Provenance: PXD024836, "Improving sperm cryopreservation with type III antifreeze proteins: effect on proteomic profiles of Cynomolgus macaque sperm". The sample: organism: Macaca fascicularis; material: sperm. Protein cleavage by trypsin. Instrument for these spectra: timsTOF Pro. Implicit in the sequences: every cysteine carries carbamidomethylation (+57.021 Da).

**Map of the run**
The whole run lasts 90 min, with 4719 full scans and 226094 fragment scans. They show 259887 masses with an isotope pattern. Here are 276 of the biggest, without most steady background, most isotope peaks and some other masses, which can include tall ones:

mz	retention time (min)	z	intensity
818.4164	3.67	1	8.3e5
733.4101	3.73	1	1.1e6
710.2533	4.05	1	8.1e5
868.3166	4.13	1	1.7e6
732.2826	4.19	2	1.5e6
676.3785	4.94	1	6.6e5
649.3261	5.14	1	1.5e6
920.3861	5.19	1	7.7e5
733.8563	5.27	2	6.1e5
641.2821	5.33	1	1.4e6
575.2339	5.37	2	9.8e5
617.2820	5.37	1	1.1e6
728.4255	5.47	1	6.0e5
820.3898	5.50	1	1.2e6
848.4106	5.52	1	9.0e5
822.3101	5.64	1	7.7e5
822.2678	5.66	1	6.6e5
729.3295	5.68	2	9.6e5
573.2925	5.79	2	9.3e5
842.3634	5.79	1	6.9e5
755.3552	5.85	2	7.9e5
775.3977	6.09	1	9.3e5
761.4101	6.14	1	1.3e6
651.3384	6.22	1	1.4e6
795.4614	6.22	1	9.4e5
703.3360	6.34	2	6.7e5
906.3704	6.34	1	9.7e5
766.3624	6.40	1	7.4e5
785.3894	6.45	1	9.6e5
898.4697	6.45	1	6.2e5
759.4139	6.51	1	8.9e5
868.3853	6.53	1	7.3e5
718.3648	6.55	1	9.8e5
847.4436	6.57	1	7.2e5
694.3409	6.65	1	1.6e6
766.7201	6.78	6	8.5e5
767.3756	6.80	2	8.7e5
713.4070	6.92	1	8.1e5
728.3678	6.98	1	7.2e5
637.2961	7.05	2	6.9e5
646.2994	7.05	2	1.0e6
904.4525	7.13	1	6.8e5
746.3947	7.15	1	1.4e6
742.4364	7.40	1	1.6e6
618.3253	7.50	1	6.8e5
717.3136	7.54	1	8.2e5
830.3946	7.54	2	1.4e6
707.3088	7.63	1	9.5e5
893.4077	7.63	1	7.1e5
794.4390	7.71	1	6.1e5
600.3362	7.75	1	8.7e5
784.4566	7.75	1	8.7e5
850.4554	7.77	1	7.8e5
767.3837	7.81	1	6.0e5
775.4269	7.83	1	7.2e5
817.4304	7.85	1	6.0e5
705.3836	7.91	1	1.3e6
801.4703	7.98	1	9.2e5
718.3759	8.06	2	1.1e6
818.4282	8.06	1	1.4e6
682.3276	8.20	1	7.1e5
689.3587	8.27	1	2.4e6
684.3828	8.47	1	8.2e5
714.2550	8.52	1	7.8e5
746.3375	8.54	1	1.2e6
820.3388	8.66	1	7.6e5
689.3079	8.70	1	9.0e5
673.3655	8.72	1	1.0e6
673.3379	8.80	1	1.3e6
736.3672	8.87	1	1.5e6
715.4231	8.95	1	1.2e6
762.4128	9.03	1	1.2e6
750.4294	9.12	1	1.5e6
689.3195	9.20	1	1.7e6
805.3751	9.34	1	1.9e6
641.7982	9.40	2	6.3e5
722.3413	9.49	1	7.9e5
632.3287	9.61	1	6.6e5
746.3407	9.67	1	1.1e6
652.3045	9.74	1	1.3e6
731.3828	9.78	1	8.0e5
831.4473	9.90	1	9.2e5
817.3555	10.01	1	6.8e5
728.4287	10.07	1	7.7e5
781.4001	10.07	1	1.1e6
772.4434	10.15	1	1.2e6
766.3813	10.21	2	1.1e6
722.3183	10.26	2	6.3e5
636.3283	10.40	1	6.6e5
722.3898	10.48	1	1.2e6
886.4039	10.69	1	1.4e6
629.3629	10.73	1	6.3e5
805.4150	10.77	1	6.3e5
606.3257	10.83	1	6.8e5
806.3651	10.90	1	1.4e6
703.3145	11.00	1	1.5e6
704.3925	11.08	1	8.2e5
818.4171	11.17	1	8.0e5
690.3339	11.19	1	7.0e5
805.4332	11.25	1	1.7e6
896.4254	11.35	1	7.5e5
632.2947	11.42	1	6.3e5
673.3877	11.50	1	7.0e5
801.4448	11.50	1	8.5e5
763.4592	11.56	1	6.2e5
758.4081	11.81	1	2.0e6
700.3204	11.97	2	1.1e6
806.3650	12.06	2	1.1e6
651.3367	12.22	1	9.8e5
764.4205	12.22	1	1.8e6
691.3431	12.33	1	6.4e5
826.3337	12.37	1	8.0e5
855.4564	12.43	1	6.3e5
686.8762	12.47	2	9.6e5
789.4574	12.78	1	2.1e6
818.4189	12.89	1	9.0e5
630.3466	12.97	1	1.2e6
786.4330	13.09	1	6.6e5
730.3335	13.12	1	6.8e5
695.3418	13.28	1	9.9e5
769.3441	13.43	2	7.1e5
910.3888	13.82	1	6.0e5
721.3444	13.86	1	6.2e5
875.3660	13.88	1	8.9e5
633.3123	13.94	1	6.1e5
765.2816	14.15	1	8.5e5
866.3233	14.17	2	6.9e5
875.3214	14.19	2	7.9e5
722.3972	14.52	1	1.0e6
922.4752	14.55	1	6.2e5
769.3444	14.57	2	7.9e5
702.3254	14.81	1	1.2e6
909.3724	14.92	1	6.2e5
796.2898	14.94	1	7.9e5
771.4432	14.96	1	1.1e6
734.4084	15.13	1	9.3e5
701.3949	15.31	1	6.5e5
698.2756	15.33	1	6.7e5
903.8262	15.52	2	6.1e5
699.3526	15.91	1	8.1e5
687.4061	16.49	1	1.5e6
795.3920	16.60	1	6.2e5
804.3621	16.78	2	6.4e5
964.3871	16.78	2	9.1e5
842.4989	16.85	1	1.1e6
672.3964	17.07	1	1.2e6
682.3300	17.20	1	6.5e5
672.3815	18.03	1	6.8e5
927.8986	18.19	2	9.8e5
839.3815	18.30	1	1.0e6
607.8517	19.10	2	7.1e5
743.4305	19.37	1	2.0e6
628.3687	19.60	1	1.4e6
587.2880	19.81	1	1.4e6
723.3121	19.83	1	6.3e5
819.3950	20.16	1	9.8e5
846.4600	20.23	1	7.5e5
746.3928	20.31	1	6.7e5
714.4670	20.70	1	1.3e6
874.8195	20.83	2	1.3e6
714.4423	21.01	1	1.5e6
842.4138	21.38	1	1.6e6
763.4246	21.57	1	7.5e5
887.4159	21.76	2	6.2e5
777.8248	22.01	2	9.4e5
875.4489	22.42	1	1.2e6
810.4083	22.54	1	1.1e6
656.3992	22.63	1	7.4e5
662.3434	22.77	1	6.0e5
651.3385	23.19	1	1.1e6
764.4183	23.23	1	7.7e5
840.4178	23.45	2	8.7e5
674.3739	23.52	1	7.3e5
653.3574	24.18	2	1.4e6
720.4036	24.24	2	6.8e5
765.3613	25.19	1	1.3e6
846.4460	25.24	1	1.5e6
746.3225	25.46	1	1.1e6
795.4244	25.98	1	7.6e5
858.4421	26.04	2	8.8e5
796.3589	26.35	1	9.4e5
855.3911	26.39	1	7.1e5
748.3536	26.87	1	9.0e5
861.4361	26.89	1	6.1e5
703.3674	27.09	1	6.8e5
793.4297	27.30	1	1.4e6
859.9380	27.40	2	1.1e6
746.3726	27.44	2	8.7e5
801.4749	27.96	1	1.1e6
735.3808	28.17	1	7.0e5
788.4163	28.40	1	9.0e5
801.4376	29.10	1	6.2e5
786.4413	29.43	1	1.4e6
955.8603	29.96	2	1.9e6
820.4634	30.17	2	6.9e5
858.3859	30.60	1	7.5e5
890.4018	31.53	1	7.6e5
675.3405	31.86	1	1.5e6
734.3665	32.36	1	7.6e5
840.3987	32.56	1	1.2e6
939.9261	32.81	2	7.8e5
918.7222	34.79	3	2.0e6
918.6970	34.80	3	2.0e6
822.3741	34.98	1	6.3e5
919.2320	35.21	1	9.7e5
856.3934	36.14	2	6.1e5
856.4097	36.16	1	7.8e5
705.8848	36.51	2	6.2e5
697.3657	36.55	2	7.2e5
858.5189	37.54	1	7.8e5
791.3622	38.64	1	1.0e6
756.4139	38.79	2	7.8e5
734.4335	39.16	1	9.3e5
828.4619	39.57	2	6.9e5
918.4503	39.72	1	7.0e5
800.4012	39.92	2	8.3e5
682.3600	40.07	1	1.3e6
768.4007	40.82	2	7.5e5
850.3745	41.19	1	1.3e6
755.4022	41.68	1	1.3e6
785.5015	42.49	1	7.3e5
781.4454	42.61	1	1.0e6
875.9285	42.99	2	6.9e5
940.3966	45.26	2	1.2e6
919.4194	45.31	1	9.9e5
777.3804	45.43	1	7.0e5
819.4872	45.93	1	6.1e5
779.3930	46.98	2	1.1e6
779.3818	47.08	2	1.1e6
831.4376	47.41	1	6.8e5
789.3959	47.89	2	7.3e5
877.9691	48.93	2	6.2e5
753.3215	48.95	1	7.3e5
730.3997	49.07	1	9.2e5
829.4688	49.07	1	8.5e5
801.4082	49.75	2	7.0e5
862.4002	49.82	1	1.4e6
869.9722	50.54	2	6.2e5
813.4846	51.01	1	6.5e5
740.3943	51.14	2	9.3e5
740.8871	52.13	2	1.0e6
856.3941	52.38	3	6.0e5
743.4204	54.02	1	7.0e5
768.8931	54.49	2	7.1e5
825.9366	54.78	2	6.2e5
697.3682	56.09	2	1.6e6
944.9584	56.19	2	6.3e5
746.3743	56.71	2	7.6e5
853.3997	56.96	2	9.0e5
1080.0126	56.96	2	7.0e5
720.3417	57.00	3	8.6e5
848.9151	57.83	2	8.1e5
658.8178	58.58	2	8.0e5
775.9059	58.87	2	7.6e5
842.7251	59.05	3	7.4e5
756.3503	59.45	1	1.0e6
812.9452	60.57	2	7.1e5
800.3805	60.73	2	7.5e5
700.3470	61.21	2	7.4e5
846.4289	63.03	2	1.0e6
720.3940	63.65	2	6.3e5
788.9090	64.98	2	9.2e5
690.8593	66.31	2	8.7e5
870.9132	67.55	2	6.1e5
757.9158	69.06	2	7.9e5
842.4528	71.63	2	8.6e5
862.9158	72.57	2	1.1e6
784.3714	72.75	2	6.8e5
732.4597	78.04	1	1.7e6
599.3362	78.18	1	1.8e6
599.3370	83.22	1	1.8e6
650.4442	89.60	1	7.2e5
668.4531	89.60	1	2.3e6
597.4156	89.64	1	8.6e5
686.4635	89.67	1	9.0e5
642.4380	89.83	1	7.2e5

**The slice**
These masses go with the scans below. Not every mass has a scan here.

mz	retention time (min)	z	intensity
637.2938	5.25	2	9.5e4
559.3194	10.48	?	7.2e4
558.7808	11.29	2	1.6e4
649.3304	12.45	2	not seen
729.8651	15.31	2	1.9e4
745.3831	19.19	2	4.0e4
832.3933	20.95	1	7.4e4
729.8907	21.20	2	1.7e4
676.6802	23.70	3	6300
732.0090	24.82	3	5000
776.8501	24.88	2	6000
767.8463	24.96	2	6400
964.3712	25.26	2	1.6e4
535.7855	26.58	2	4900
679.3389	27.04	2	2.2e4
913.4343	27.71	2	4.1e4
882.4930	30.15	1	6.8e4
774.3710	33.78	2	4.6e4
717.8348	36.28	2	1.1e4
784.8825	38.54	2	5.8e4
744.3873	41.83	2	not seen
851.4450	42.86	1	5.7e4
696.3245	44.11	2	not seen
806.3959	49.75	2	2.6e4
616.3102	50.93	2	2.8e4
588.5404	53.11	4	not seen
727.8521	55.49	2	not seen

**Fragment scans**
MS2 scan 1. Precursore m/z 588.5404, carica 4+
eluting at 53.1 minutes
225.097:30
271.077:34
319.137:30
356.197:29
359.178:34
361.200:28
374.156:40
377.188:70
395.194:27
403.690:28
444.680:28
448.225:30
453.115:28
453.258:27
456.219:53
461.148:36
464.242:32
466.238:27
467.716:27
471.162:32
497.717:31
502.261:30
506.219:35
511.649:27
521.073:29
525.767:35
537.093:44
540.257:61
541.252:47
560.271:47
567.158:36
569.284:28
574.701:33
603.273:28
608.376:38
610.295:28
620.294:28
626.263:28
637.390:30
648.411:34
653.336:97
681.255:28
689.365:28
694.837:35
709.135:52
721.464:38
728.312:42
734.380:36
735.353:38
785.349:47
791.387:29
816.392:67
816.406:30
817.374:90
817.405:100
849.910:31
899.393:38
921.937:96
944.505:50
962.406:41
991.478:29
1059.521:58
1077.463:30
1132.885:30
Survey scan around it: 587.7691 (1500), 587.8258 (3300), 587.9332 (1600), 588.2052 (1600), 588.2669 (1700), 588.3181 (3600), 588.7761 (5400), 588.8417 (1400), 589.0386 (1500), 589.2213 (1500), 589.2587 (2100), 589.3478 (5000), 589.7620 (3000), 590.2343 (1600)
Labelled peaks: {"y3 +AMR": 377.188, "y4 +Y": 540.257, "y5 +L": 653.336, "y6 +Y": 816.406, "y7 +K": 944.505, "y8 +D": 1059.521, "y11²⁺ +SEI": 694.837, "y15²⁺": 921.937, "y18⁴⁺ +K(+43.01)SH": 560.271, "b9²⁺": 525.767, "b14²⁺": 849.910, "y7-NH3²⁺": 464.242, "b7-NH3": 817.405, "DESE internal": 461.148}
Possible identities: {"LK(+43.01)SHPLDESEIDKYLYAMR": "35%"}

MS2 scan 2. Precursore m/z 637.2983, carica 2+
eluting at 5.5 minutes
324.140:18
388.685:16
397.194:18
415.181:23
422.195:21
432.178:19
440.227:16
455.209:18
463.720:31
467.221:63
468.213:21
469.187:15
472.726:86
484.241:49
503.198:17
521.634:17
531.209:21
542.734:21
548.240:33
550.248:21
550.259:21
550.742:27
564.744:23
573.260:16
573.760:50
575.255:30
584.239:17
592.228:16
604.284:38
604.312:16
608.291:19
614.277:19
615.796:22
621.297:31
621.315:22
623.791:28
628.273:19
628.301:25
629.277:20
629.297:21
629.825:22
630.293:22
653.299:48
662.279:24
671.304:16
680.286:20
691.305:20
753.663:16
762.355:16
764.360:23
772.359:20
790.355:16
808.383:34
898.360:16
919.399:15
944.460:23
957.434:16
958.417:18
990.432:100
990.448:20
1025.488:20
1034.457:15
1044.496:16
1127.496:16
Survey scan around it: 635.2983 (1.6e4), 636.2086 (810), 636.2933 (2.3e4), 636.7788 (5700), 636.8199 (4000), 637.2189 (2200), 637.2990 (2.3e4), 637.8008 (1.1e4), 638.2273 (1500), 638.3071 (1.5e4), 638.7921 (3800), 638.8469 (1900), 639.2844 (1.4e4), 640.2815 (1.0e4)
Labelled peaks: {"y4": 484.241, "y5 +H": 621.315, "y7 +HW": 944.460, "y7²⁺": 472.726, "b4": 467.221, "b5 +W": 653.299, "b6 +H": 790.355, "b7 +E": 919.399, "b8 +A": 990.448, "b9 +H": 1127.496, "y5-NH3": 604.284, "y7-H2O²⁺": 463.720, "y8-H2O": 1025.488, "b6-H2O": 772.359, "precursor-H2O²⁺": 628.301}
Possible identities: {"TEVHWHEAHK": "99%"}

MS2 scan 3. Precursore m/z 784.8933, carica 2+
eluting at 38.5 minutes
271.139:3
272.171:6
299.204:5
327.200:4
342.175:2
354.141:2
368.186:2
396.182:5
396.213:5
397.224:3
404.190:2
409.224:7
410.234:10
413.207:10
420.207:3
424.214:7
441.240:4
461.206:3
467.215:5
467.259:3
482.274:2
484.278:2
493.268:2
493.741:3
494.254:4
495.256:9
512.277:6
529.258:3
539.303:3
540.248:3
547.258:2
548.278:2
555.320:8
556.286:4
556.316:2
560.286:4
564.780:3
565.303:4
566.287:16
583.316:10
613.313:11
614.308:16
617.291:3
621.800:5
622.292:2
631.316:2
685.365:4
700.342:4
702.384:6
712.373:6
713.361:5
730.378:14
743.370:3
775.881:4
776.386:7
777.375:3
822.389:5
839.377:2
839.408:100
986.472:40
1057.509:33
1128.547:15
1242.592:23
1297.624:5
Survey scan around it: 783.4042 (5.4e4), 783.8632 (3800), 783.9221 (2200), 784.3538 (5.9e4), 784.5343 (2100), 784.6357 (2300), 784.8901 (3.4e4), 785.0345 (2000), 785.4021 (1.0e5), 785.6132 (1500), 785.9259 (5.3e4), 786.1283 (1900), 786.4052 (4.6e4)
Labelled peaks: {"y2 +PR": 272.171, "y3 +H": 409.224, "y4 +F": 556.286, "y5 +G": 613.313, "y7 +PE": 839.408, "y7²⁺": 420.207, "y8 +F": 986.472, "y8²⁺": 493.741, "y9 +A": 1057.509, "y9²⁺": 529.258, "y10 +A": 1128.547, "y10²⁺": 564.780, "y11 +N": 1242.592, "y11²⁺": 621.800, "b4": 327.200, "b5 +N": 441.240, "b6 +A": 512.277, "b7 +A": 583.316, "b8 +F": 730.378, "b13": 1297.624, "y7-NH3": 822.389, "b5-NH3": 424.214, "b6-NH3": 495.256, "b7-H2O": 565.303, "b7-NH3": 566.287, "b8-H2O": 712.373, "b8-NH3": 713.361, "a4": 299.204, "a7": 555.320, "a8": 702.384, "precursor-H2O²⁺": 775.881, "precursor-NH3²⁺": 776.386, "GVN internal": 271.139, "GVNA internal": 342.175, "NAAF internal": 404.190}
Possible identities: {"GLGVNAAFPEGFHPR": "99%"}

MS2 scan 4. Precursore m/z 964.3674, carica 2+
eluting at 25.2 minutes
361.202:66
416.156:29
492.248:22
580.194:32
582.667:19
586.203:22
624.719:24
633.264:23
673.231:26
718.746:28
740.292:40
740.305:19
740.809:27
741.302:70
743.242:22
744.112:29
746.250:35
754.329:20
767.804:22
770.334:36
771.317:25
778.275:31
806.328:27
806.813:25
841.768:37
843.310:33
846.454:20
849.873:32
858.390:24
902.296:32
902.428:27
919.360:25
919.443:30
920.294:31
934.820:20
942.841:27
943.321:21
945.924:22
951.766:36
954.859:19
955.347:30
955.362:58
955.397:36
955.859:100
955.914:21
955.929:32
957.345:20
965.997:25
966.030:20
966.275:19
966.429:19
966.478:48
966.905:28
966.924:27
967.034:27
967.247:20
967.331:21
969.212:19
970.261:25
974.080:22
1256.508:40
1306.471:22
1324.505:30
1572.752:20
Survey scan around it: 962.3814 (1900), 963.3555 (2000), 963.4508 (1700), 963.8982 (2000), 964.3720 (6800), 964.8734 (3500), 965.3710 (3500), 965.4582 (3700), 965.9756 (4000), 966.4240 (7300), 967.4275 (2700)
Labelled peaks: {"y3 +DVK": 361.202, "y4 +M": 492.248, "y12²⁺": 740.305, "b5": 586.203, "b6 +S": 673.231, "b8 +SC": 920.294, "b12²⁺": 718.746, "b14²⁺ +MD": 841.768, "y11-H2O": 1324.505, "b8-H2O": 902.296, "b10-NH3²⁺": 580.194, "precursor-H2O²⁺": 955.362, "precursor-NH3²⁺": 955.859, "y12²⁺ 13C": 740.809}
Possible identities: {"EGMMHSSCQQEMMDVK": "50%"}

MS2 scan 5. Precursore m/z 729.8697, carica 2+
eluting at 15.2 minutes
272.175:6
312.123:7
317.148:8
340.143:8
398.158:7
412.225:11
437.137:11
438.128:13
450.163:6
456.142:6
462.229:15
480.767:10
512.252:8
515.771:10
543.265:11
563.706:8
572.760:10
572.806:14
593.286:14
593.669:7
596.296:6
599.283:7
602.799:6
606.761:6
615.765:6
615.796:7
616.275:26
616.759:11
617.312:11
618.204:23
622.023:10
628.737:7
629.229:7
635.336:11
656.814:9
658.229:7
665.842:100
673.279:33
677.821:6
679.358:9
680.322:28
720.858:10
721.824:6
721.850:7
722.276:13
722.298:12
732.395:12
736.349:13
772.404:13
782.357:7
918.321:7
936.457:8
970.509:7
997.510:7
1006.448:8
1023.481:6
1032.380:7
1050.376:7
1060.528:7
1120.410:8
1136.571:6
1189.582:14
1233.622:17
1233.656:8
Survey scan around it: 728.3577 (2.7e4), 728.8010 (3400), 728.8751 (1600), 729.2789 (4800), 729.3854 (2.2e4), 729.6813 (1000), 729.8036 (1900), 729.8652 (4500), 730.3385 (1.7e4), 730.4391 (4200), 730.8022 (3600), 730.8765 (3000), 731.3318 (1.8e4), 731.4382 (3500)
Labelled peaks: {"y3 +WEK": 462.229, "y4 +H": 599.283, "y5 +H": 736.349, "y7 +SL": 936.457, "y8 +S": 1023.481, "y8²⁺": 512.252, "y9 +L": 1136.571, "y10 +P": 1233.622, "y10²⁺": 617.312, "y11²⁺ +P": 665.842, "b10": 997.510, "b12²⁺ +WE": 656.814, "y8-NH3": 1006.448, "precursor-H2O²⁺": 720.858}
Possible identities: {"AGPPLSSLHHWEK": "99%"}

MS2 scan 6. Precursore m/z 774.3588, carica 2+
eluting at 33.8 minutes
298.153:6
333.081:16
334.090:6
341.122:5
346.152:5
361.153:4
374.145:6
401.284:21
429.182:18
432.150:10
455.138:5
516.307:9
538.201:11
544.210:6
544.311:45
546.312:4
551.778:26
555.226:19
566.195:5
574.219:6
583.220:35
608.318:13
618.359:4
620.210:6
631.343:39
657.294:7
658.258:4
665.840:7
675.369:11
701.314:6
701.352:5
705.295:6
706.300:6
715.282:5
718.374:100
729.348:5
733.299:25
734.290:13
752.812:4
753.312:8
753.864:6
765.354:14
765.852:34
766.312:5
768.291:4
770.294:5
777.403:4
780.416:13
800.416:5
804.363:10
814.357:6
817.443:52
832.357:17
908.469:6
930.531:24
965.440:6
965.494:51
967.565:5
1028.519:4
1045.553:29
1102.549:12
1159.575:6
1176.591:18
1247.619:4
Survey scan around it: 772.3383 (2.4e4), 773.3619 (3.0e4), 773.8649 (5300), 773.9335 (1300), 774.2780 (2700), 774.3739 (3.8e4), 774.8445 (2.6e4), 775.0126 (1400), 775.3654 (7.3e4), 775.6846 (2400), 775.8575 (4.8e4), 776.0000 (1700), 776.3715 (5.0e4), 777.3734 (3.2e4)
Labelled peaks: {"y3 +LLR": 401.284, "y4 +D": 516.307, "y6 +YT": 780.416, "y7 +Q": 908.469, "y8 +G": 965.494, "y9 +H": 1102.549, "y9²⁺": 551.778, "y10²⁺ +I": 608.318, "y11²⁺ +D": 665.840, "b3 +CGD": 333.081, "b5 +IH": 583.220, "b7 +GQ": 768.291, "b10²⁺ +YTD": 574.219, "a5": 555.226, "precursor-H2O²⁺": 765.354, "precursor-NH3²⁺": 765.852}
Possible identities: {"CGDIHGQYTDLLR": "99%"}

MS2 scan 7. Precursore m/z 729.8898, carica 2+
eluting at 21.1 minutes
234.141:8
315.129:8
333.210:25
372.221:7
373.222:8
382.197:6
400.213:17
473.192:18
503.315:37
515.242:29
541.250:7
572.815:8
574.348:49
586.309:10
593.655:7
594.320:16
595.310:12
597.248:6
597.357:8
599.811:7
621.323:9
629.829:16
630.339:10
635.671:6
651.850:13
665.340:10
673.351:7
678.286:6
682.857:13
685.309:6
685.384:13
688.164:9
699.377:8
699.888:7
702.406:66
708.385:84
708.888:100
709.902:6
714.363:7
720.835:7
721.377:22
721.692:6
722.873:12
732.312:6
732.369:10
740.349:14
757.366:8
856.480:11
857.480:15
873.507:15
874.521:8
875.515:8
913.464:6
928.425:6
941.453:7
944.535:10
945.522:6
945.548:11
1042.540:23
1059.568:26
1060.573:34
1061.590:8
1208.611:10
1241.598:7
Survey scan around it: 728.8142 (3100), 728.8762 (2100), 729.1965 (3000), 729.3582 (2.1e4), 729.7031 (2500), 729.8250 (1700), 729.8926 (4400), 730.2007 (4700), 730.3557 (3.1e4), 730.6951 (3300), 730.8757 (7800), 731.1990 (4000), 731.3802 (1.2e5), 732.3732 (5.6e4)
Labelled peaks: {"y2 +SK": 234.141, "y3 +V": 333.210, "y5 +GL": 503.315, "y6 +A": 574.348, "y7 +Q": 702.406, "y8 +K(+43.01)": 873.507, "y9 +A": 944.535, "y10 +D": 1059.568, "y11²⁺ +Q": 594.320, "y12²⁺ +A": 629.829, "y13²⁺ +S": 673.351, "b4": 400.213, "b5 +D": 515.242, "b7 +AK(+43.01)": 757.366, "y7-NH3": 685.384, "y8-NH3": 856.480, "y10-NH3": 1042.540, "y12-NH3²⁺": 621.323, "b7-NH3": 740.349, "b12-NH3": 1208.611, "a4": 372.221, "precursor-NH3²⁺": 721.377, "AQD internal": 315.129}
Possible identities: {"ISAQDAK(+43.01)QAGLVSK": "90%"}

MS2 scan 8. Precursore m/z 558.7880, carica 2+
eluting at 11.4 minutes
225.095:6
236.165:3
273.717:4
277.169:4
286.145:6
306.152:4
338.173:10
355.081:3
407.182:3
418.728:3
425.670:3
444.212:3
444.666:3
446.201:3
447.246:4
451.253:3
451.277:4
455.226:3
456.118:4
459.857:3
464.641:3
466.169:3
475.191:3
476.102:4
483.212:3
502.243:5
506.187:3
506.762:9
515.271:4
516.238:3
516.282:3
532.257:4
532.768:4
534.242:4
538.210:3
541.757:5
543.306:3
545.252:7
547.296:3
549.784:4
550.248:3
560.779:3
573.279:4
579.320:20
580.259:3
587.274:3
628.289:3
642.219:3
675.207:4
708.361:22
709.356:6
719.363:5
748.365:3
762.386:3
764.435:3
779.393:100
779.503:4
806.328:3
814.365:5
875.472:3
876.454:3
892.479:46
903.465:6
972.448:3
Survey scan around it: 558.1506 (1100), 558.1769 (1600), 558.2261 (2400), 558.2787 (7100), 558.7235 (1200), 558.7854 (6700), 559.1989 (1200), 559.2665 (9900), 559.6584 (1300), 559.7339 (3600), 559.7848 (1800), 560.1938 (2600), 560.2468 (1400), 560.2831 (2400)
Labelled peaks: {"y4": 579.320, "y5 +E": 708.361, "y6 +A": 779.393, "y7 +L": 892.479, "y8²⁺ +H": 515.271, "b2 +SH": 225.095, "b7": 814.365, "y8-NH3²⁺": 506.762, "precursor-H2O²⁺": 549.784}
Possible identities: {"SHLAEEFKR": "99%"}

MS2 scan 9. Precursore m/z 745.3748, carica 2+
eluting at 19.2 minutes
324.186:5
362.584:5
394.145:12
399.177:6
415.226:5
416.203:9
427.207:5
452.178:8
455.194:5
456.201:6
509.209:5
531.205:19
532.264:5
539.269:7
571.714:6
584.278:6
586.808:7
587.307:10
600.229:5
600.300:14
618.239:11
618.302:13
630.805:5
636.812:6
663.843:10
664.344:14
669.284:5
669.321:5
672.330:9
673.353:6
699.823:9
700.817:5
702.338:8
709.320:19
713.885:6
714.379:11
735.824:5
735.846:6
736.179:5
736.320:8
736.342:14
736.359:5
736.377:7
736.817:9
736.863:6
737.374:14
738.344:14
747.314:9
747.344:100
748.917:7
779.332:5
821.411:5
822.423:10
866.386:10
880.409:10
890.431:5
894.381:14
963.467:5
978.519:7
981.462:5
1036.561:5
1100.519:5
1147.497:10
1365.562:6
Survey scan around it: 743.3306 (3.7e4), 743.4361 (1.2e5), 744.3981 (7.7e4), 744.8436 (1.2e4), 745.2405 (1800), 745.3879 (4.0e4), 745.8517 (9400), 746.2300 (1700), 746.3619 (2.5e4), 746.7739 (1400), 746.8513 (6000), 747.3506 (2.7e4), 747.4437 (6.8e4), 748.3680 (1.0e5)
Labelled peaks: {"y5": 532.264, "y6 +H": 669.321, "y9 +PVI": 978.519, "y11²⁺ +HG": 586.808, "y13²⁺ +PG": 663.843, "b4": 455.194, "b8": 821.411, "b12²⁺": 636.812, "b13²⁺ +A": 672.330, "a4": 427.207, "precursor-H2O²⁺": 736.377, "precursor-NH3²⁺": 736.863, "y13²⁺ 13C": 664.344}
Possible identities: {"YPGHGPVIHNAEAK": "85%"}

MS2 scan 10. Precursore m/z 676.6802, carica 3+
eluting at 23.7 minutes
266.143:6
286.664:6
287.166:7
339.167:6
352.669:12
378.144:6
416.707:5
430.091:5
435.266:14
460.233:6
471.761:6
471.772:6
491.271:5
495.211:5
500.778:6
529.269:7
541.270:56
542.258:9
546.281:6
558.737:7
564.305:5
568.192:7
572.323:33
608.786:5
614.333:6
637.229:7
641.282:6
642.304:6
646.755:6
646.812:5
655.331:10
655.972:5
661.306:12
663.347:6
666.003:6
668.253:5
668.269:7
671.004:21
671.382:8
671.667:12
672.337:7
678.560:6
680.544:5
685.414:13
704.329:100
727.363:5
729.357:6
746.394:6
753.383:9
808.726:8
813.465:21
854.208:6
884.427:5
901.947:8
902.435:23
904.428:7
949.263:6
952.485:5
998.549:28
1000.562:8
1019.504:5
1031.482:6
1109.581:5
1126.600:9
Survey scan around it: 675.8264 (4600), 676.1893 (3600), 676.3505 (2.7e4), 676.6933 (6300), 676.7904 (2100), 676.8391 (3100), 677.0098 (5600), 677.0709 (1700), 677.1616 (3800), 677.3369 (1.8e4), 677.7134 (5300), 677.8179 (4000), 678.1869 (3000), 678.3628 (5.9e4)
Labelled peaks: {"y3 +FIR": 435.266, "y4 +H": 572.323, "y4²⁺": 286.664, "y5 +L": 685.414, "y6 +Q": 813.465, "y8 +GQ": 998.549, "y9 +Q": 1126.600, "y10²⁺ +T": 614.333, "b5": 541.270, "b6 +Y": 704.329, "b6²⁺": 352.669, "b8 +PT": 902.435, "y8-NH3²⁺": 491.271, "y9-NH3": 1109.581, "b8-H2O": 884.427, "precursor-NH3³⁺": 671.004}
Possible identities: {"ARPTDYPTQGQQLHFIR": "99%"}

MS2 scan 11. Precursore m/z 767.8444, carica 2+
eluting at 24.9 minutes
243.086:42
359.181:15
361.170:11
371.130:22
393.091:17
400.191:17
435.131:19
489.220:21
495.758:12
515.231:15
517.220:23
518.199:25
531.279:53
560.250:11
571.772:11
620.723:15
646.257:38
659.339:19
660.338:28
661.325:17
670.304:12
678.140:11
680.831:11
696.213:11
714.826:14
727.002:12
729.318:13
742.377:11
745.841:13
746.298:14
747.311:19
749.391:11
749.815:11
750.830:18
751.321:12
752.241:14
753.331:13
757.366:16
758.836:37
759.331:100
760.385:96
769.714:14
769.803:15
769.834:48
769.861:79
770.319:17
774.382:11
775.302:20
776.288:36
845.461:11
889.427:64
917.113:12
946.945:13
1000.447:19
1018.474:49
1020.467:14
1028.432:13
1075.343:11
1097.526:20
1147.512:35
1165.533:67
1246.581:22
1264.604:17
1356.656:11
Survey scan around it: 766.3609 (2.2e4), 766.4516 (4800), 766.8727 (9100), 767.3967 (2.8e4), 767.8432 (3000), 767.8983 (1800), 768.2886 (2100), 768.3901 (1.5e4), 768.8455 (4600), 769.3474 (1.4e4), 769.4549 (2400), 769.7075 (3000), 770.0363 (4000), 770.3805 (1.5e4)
Labelled peaks: nothing assigned
Possible identities: no reliable match

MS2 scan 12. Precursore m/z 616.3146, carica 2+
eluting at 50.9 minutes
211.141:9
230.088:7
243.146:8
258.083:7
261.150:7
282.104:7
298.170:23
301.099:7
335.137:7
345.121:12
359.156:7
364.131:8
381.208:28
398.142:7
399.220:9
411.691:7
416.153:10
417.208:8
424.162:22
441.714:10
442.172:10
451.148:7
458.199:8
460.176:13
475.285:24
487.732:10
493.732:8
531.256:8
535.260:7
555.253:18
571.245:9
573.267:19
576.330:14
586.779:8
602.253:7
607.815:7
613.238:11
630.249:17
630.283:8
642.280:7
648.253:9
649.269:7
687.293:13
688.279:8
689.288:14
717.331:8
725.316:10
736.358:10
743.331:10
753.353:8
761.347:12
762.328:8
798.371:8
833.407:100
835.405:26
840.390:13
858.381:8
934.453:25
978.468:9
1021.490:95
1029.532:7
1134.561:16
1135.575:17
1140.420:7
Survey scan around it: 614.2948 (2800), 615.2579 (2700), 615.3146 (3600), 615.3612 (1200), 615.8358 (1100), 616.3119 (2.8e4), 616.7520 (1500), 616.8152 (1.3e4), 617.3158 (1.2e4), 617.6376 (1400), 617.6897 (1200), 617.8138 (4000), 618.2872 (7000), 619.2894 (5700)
Labelled peaks: {"y2 +NK": 261.150, "y4 +TI": 475.285, "y5 +T": 576.330, "y6 +C": 736.358, "y7 +P": 833.407, "y7²⁺": 417.208, "y8 +T": 934.453, "y9 +S": 1021.490, "y10 +I": 1134.561, "b2 +PI": 211.141, "b3 +S": 298.170, "b4 +T": 399.220, "b8": 858.381, "b4-H2O": 381.208, "b8-H2O": 840.390, "PCTTI internal": 573.267}
Possible identities: {"PISTPCTTINK": "99%"}

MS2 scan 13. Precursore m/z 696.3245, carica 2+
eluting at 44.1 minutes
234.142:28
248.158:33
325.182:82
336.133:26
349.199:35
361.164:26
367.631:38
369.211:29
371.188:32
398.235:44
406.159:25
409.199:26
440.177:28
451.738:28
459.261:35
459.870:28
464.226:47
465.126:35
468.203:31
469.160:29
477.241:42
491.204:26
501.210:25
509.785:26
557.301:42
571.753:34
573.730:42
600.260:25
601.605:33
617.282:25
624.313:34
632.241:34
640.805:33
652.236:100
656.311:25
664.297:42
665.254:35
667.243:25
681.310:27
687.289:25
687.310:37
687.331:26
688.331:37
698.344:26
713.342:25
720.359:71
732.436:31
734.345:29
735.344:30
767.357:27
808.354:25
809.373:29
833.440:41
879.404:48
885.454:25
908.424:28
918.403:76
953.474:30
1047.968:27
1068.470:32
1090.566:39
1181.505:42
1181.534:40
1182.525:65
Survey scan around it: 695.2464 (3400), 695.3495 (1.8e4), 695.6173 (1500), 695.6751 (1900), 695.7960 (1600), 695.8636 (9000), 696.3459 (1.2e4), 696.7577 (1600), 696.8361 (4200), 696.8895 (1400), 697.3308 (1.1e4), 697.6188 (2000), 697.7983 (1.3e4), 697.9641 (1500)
Labelled peaks: {"y2 +TK": 248.158, "y3 +T": 349.199, "y4 +D": 464.226, "y7 +EQS": 808.354, "y8 +A": 879.404, "y11 +NTS": 1181.534, "b3 +PLN": 325.182, "b7": 713.342, "b4-NH3": 409.199, "precursor-H2O²⁺": 687.331}
Possible identities: {"PLNTSAEQSDTTK": "75%"}

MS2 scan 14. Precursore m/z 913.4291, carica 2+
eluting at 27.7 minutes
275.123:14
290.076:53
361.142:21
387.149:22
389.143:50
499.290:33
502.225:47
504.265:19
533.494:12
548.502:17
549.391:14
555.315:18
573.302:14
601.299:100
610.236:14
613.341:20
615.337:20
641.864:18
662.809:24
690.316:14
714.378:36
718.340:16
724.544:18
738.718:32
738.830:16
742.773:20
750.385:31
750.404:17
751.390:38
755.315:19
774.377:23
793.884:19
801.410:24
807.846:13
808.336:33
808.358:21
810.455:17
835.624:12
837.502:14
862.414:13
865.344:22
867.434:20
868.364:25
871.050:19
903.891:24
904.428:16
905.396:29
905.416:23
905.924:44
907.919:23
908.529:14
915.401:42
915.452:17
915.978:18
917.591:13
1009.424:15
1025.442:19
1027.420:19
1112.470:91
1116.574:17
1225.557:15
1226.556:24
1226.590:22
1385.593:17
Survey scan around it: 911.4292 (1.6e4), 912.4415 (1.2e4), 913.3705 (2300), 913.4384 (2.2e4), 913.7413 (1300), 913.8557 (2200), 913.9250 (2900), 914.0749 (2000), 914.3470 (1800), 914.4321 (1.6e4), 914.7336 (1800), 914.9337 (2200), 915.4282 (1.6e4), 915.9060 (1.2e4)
Labelled peaks: {"y5": 499.290, "y6 +N": 613.341, "y7 +H": 750.404, "y9 +CD": 1025.442, "y10 +S": 1112.470, "y11 +L": 1225.557, "y12²⁺ +V": 662.809, "b4": 502.225, "b5 +V": 601.299, "b6 +L": 714.378, "b7 +S": 801.410, "y13-H2O²⁺": 718.340, "a5": 573.302, "precursor-H2O²⁺": 904.428, "VCE internal": 389.143}
Possible identities: {"IVCEVLSCDHNGGLPR": "90%"}

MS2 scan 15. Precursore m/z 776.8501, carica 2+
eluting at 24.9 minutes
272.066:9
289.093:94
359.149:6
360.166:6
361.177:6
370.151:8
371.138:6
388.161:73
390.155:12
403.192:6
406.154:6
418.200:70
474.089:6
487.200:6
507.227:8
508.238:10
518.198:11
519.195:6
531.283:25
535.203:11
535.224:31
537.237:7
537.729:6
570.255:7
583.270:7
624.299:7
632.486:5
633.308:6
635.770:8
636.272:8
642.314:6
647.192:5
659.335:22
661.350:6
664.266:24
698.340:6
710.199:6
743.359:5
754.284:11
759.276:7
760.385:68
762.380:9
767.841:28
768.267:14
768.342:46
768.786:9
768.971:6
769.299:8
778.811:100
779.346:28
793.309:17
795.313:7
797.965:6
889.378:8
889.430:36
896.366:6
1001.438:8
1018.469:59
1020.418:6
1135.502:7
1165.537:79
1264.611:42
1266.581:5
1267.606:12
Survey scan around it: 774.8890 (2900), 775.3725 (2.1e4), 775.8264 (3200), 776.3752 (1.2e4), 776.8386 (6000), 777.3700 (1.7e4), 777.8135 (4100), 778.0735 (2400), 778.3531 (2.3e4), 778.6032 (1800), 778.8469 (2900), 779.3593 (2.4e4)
Labelled peaks: {"y3 +GER": 361.177, "y4 +G": 418.200, "y5 +I": 531.283, "y6 +Q": 659.335, "y7 +T": 760.385, "y8 +E": 889.430, "y9 +E": 1018.469, "y10 +F": 1165.537, "y10²⁺": 583.270, "y11 +V": 1264.611, "b2 +CQ": 289.093, "b3 +V": 388.161, "b4 +F": 535.224, "b5 +E": 664.266, "b6 +E": 793.309, "b9 +TQI": 1135.502, "y6-NH3": 642.314, "y7-NH3": 743.359, "y9-NH3": 1001.438, "y11-NH3²⁺": 624.299, "b2-NH3": 272.066, "b3-H2O": 370.151, "b3-NH3": 371.138, "b4-NH3": 518.198, "a3": 360.166, "a5": 636.272, "precursor-H2O²⁺": 767.841, "precursor-NH3²⁺": 768.342, "FEE internal": 406.154}
Possible identities: {"CQVFEETQIGGER": "99%"}

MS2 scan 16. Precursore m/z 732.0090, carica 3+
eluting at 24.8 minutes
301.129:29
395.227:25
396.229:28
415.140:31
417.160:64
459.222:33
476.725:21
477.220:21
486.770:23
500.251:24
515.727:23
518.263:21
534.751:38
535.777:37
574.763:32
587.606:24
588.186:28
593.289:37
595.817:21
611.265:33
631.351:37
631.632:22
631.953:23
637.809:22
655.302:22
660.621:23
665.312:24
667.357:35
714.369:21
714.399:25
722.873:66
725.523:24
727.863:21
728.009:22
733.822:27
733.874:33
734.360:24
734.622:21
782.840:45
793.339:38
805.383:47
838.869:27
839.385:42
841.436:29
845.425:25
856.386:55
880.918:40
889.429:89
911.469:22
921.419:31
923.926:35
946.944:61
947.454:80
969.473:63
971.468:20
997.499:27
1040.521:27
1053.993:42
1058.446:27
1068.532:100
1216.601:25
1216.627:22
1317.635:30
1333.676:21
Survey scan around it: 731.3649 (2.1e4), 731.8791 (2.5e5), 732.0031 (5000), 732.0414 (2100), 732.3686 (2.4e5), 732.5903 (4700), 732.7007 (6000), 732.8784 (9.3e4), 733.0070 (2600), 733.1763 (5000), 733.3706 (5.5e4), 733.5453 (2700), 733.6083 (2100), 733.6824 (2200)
Labelled peaks: {"y4": 518.263, "y5 +L": 631.351, "y13²⁺": 805.383, "y15²⁺ +PA": 889.429, "y16²⁺ +D": 946.944, "y16³⁺": 631.632, "y18²⁺ +DV": 1053.993, "b4": 417.160, "b8": 793.339, "b9 +Q": 921.419, "b10 +H": 1058.446, "b11²⁺ +Y": 611.265, "b15²⁺": 838.869, "y12-H2O²⁺": 727.863, "y15-NH3²⁺": 880.918}
Possible identities: {"SDVDPAHAQHYQDVLYHAK": "99%"}

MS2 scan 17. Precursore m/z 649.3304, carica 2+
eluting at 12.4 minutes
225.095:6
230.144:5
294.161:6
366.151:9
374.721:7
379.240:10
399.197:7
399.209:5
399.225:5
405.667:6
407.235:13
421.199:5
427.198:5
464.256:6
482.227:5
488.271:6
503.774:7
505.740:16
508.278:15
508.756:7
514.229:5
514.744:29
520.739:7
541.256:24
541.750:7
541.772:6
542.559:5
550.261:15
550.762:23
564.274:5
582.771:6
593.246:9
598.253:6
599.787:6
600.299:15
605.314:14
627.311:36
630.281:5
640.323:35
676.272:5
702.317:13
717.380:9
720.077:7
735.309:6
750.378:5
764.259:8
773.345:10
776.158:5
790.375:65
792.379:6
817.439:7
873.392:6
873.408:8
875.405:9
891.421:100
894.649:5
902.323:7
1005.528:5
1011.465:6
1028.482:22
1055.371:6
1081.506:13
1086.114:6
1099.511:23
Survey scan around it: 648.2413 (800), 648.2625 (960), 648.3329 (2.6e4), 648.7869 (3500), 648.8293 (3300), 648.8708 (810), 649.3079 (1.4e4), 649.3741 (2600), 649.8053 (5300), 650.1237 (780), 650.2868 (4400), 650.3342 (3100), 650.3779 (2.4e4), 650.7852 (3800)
Labelled peaks: {"y3 +SHR": 399.209, "y4 +D": 514.229, "y5 +L": 627.311, "y6 +Y": 790.375, "y7 +T": 891.421, "y8 +H": 1028.482, "y8²⁺": 514.744, "y9 +A": 1099.511, "y9²⁺": 550.261, "y10²⁺ +V": 599.787, "b4": 407.235, "b5 +T": 508.278, "y6-NH3": 773.345, "y7-H2O": 873.408, "y8-NH3": 1011.465, "y8-H2O²⁺": 505.740, "y9-H2O": 1081.506, "y9-H2O²⁺": 541.256, "y9-NH3²⁺": 541.750, "a4": 379.240, "precursor-H2O²⁺": 640.323, "SH internal": 225.095}
Possible identities: {"VVAHTYLDSHR": "99%"}

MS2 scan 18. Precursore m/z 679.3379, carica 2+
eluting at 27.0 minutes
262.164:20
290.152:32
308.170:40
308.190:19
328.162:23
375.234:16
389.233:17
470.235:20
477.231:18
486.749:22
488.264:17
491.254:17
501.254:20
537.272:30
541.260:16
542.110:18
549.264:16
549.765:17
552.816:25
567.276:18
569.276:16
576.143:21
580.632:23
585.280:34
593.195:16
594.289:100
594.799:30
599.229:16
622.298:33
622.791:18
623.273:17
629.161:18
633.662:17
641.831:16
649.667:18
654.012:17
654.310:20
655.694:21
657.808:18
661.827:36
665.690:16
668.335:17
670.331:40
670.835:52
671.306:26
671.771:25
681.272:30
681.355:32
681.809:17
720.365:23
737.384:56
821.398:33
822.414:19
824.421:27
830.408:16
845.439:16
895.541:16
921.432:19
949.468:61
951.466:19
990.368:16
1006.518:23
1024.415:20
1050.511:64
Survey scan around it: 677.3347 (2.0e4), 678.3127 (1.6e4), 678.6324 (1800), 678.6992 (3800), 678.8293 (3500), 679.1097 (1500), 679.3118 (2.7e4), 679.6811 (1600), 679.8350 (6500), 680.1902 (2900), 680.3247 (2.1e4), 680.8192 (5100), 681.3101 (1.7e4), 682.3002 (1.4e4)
Labelled peaks: {"y6": 720.365, "y7 +T": 821.398, "y8 +Q": 949.468, "y9 +T": 1050.511, "y10²⁺ +H": 594.289, "b3 +GLH": 308.170, "b5 +TQ": 537.272, "b7 +TV": 737.384, "b8 +S": 824.421, "b10²⁺ +CL": 549.264, "y10-H2O²⁺": 585.280, "y11-H2O²⁺": 641.831, "precursor-H2O²⁺": 670.331, "precursor-NH3²⁺": 670.835, "b10²⁺ 13C": 549.765}
Possible identities: {"GLHTQTVSCLNK": "99%"}

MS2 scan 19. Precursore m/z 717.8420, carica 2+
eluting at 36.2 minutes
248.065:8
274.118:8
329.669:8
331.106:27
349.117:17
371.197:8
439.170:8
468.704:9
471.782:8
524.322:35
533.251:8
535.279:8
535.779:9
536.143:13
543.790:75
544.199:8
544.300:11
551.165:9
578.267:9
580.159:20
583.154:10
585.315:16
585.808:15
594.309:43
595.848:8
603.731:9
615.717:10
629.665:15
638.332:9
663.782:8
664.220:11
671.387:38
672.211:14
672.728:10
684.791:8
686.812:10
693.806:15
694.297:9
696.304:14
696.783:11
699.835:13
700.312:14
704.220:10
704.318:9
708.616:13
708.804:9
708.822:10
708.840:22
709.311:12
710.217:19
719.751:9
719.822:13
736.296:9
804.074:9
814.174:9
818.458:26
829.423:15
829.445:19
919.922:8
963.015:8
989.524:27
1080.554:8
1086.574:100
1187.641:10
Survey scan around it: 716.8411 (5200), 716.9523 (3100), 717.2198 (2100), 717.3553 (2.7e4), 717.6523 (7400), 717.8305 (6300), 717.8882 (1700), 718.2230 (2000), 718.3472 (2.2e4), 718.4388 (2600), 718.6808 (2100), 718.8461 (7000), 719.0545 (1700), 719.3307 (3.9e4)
Labelled peaks: {"y4": 524.322, "y5 +F": 671.387, "y6 +F": 818.458, "y8 +GN": 989.524, "y9 +P": 1086.574, "y9²⁺": 543.790, "y10 +T": 1187.641, "y10²⁺": 594.309, "b2 +CS": 248.065, "b3 +T": 349.117, "y9-NH3²⁺": 535.279, "y10-H2O²⁺": 585.315, "y10-NH3²⁺": 585.808, "b3-H2O": 331.106, "precursor-H2O²⁺": 708.840, "PGNFFH internal": 700.312, "y9-NH3²⁺ 13C": 535.779}
Possible identities: {"CSTPGNFFHVLR": "99%"}

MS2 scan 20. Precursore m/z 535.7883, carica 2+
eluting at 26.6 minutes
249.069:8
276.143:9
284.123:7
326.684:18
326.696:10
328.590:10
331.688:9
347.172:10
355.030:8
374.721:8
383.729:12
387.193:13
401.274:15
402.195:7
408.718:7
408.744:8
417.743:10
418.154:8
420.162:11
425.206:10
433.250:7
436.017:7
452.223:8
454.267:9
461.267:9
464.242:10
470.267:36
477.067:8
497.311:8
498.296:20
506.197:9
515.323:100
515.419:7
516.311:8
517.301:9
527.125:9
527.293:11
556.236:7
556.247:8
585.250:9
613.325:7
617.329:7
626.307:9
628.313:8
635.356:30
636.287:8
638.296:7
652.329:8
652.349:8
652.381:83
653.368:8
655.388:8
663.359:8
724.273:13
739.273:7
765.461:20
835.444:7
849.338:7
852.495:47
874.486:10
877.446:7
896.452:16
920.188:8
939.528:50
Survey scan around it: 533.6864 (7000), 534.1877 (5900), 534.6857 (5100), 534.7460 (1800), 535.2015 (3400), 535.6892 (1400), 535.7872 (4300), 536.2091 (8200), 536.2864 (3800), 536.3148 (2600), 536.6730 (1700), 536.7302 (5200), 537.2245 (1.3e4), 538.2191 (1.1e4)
Labelled peaks: {"y4": 515.323, "y5 +H": 652.381, "y5²⁺": 326.696, "y6 +L": 765.461, "y7 +S": 852.495, "y8 +S": 939.528, "y8²⁺": 470.267, "b5": 556.247, "b8 +NII": 896.452, "y4-H2O": 497.311, "y4-NH3": 498.296, "y5-NH3": 635.356, "y6-NH3²⁺": 374.721, "y7-H2O²⁺": 417.743, "y8-H2O²⁺": 461.267, "SSLH internal": 425.206, "SLHN internal": 452.223}
Possible identities: {"MSSLHNIIR": "99%"}

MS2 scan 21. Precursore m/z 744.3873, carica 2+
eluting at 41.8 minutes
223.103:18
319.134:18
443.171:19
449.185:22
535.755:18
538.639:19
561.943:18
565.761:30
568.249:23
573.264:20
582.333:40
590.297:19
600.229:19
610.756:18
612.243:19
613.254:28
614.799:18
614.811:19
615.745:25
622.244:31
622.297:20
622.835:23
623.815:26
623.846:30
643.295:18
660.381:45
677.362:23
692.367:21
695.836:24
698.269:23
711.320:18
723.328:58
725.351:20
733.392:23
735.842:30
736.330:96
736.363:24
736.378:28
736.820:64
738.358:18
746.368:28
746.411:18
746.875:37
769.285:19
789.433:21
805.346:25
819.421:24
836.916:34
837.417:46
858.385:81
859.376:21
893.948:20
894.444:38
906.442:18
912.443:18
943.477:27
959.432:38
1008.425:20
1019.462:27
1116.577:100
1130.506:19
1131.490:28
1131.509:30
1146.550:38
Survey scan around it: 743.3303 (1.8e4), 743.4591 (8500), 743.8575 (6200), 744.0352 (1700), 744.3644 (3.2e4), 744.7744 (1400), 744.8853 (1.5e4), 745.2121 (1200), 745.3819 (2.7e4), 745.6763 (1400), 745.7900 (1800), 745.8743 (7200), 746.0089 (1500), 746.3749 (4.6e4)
Labelled peaks: {"y8": 906.442, "y10 +PI": 1116.577, "y11²⁺ +K": 622.835, "b5": 582.333}
Possible identities: {"WGKPISESLESVR": "70%"}

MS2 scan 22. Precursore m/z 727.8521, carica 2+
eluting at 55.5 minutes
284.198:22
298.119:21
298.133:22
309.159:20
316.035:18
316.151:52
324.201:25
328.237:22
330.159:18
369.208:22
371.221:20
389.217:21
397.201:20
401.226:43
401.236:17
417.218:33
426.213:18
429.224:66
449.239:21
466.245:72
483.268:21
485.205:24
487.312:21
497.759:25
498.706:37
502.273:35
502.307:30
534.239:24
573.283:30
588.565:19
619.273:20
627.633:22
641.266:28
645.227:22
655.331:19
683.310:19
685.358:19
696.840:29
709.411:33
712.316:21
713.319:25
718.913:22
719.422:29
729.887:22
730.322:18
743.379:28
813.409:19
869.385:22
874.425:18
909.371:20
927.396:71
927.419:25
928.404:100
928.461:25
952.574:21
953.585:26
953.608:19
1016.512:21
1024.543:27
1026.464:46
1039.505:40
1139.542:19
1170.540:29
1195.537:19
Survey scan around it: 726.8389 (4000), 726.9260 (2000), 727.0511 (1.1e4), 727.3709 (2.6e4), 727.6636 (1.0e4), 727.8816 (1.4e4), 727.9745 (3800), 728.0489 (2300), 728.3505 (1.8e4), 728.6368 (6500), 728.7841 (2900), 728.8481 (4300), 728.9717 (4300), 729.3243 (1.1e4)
Labelled peaks: {"y4": 466.245, "y6 +MD": 712.316, "y8 +SQ": 927.419, "y9 +V": 1026.464, "y10 +L": 1139.542, "b3 +VTD": 316.151, "b4 +L": 429.224, "b7 +VSQ": 743.379, "b8 +M": 874.425, "y8-H2O": 909.371, "y11-NH3²⁺": 619.273, "b3-H2O": 298.133, "a4": 401.236}
Possible identities: {"VTDLVSQMDPHGR": "99%"}

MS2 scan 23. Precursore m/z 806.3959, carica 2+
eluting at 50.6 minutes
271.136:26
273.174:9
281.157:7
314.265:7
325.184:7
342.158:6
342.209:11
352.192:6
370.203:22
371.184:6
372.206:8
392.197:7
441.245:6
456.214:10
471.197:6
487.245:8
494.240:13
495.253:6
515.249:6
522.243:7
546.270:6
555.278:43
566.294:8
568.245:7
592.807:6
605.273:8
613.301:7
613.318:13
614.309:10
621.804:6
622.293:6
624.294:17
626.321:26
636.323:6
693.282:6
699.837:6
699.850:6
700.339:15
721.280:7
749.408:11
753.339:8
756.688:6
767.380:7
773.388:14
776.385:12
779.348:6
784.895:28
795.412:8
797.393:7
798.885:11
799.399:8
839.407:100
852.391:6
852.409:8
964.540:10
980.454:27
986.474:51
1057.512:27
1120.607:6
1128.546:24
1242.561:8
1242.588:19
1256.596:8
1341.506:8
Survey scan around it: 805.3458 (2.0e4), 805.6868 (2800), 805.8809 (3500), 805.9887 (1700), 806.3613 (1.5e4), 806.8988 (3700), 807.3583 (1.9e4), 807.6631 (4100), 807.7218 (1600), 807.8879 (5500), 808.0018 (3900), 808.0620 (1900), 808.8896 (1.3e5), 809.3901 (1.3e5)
Relative to scan 3, the neutral mass is about 43.01 Da heavier. Recurring here: that scan's y5, y7, y8, y9, y10, y11 and y11²⁺. Shifted by that mass: scan 3's b4 to 370.203, b6 to 555.278, b7 to 626.321, b8 to 773.388.
Labelled peaks: {"y5": 613.318, "y7 +PE": 839.407, "y8 +F": 986.474, "y9 +A": 1057.512, "y10 +A": 1128.546, "y11 +N": 1242.588, "y11²⁺": 621.804, "y13²⁺ +GV": 699.850, "b3 +(+43.01)-GLG": 271.136, "b4 +V": 370.203, "b6 +NA": 555.278, "b7 +A": 626.321, "b8 +F": 773.388, "y3-NH3": 392.197, "b4-H2O": 352.192, "a4": 342.209, "precursor-H2O²⁺": 797.393, "EGFH internal": 471.197, "PEGFH internal": 568.245}
Possible identities: {"(+43.01)-GLGVNAAFPEGFHPR": "85%"}

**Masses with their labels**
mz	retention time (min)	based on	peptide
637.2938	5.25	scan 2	TEVHWHEAHK
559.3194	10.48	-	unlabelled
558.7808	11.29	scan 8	SHLAEEFKR
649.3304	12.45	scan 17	VVAHTYLDSHR
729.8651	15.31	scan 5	AGPPLSSLHHWEK
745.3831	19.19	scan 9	YPGHGPVIHNAEAK
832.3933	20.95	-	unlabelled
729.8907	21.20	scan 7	ISAQDAK(+43.01)QAGLVSK
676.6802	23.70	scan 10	ARPTDYPTQGQQLHFIR
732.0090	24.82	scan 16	SDVDPAHAQHYQDVLYHAK
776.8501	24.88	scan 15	CQVFEETQIGGER
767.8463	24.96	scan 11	unlabelled
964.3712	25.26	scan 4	EGMMHSSCQQEMMDVK (uncertain)
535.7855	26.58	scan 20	MSSLHNIIR
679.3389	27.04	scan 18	GLHTQTVSCLNK
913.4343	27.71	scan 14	IVCEVLSCDHNGGLPR
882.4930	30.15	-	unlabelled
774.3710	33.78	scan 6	CGDIHGQYTDLLR
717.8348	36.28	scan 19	CSTPGNFFHVLR
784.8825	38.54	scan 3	GLGVNAAFPEGFHPR
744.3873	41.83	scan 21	WGKPISESLESVR (uncertain)
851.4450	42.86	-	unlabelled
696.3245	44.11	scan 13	PLNTSAEQSDTTK (uncertain)
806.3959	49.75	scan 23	(+43.01)-GLGVNAAFPEGFHPR
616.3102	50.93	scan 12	PISTPCTTINK
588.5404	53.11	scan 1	LK(+43.01)SHPLDESEIDKYLYAMR (only a guess)
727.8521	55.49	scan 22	VTDLVSQMDPHGR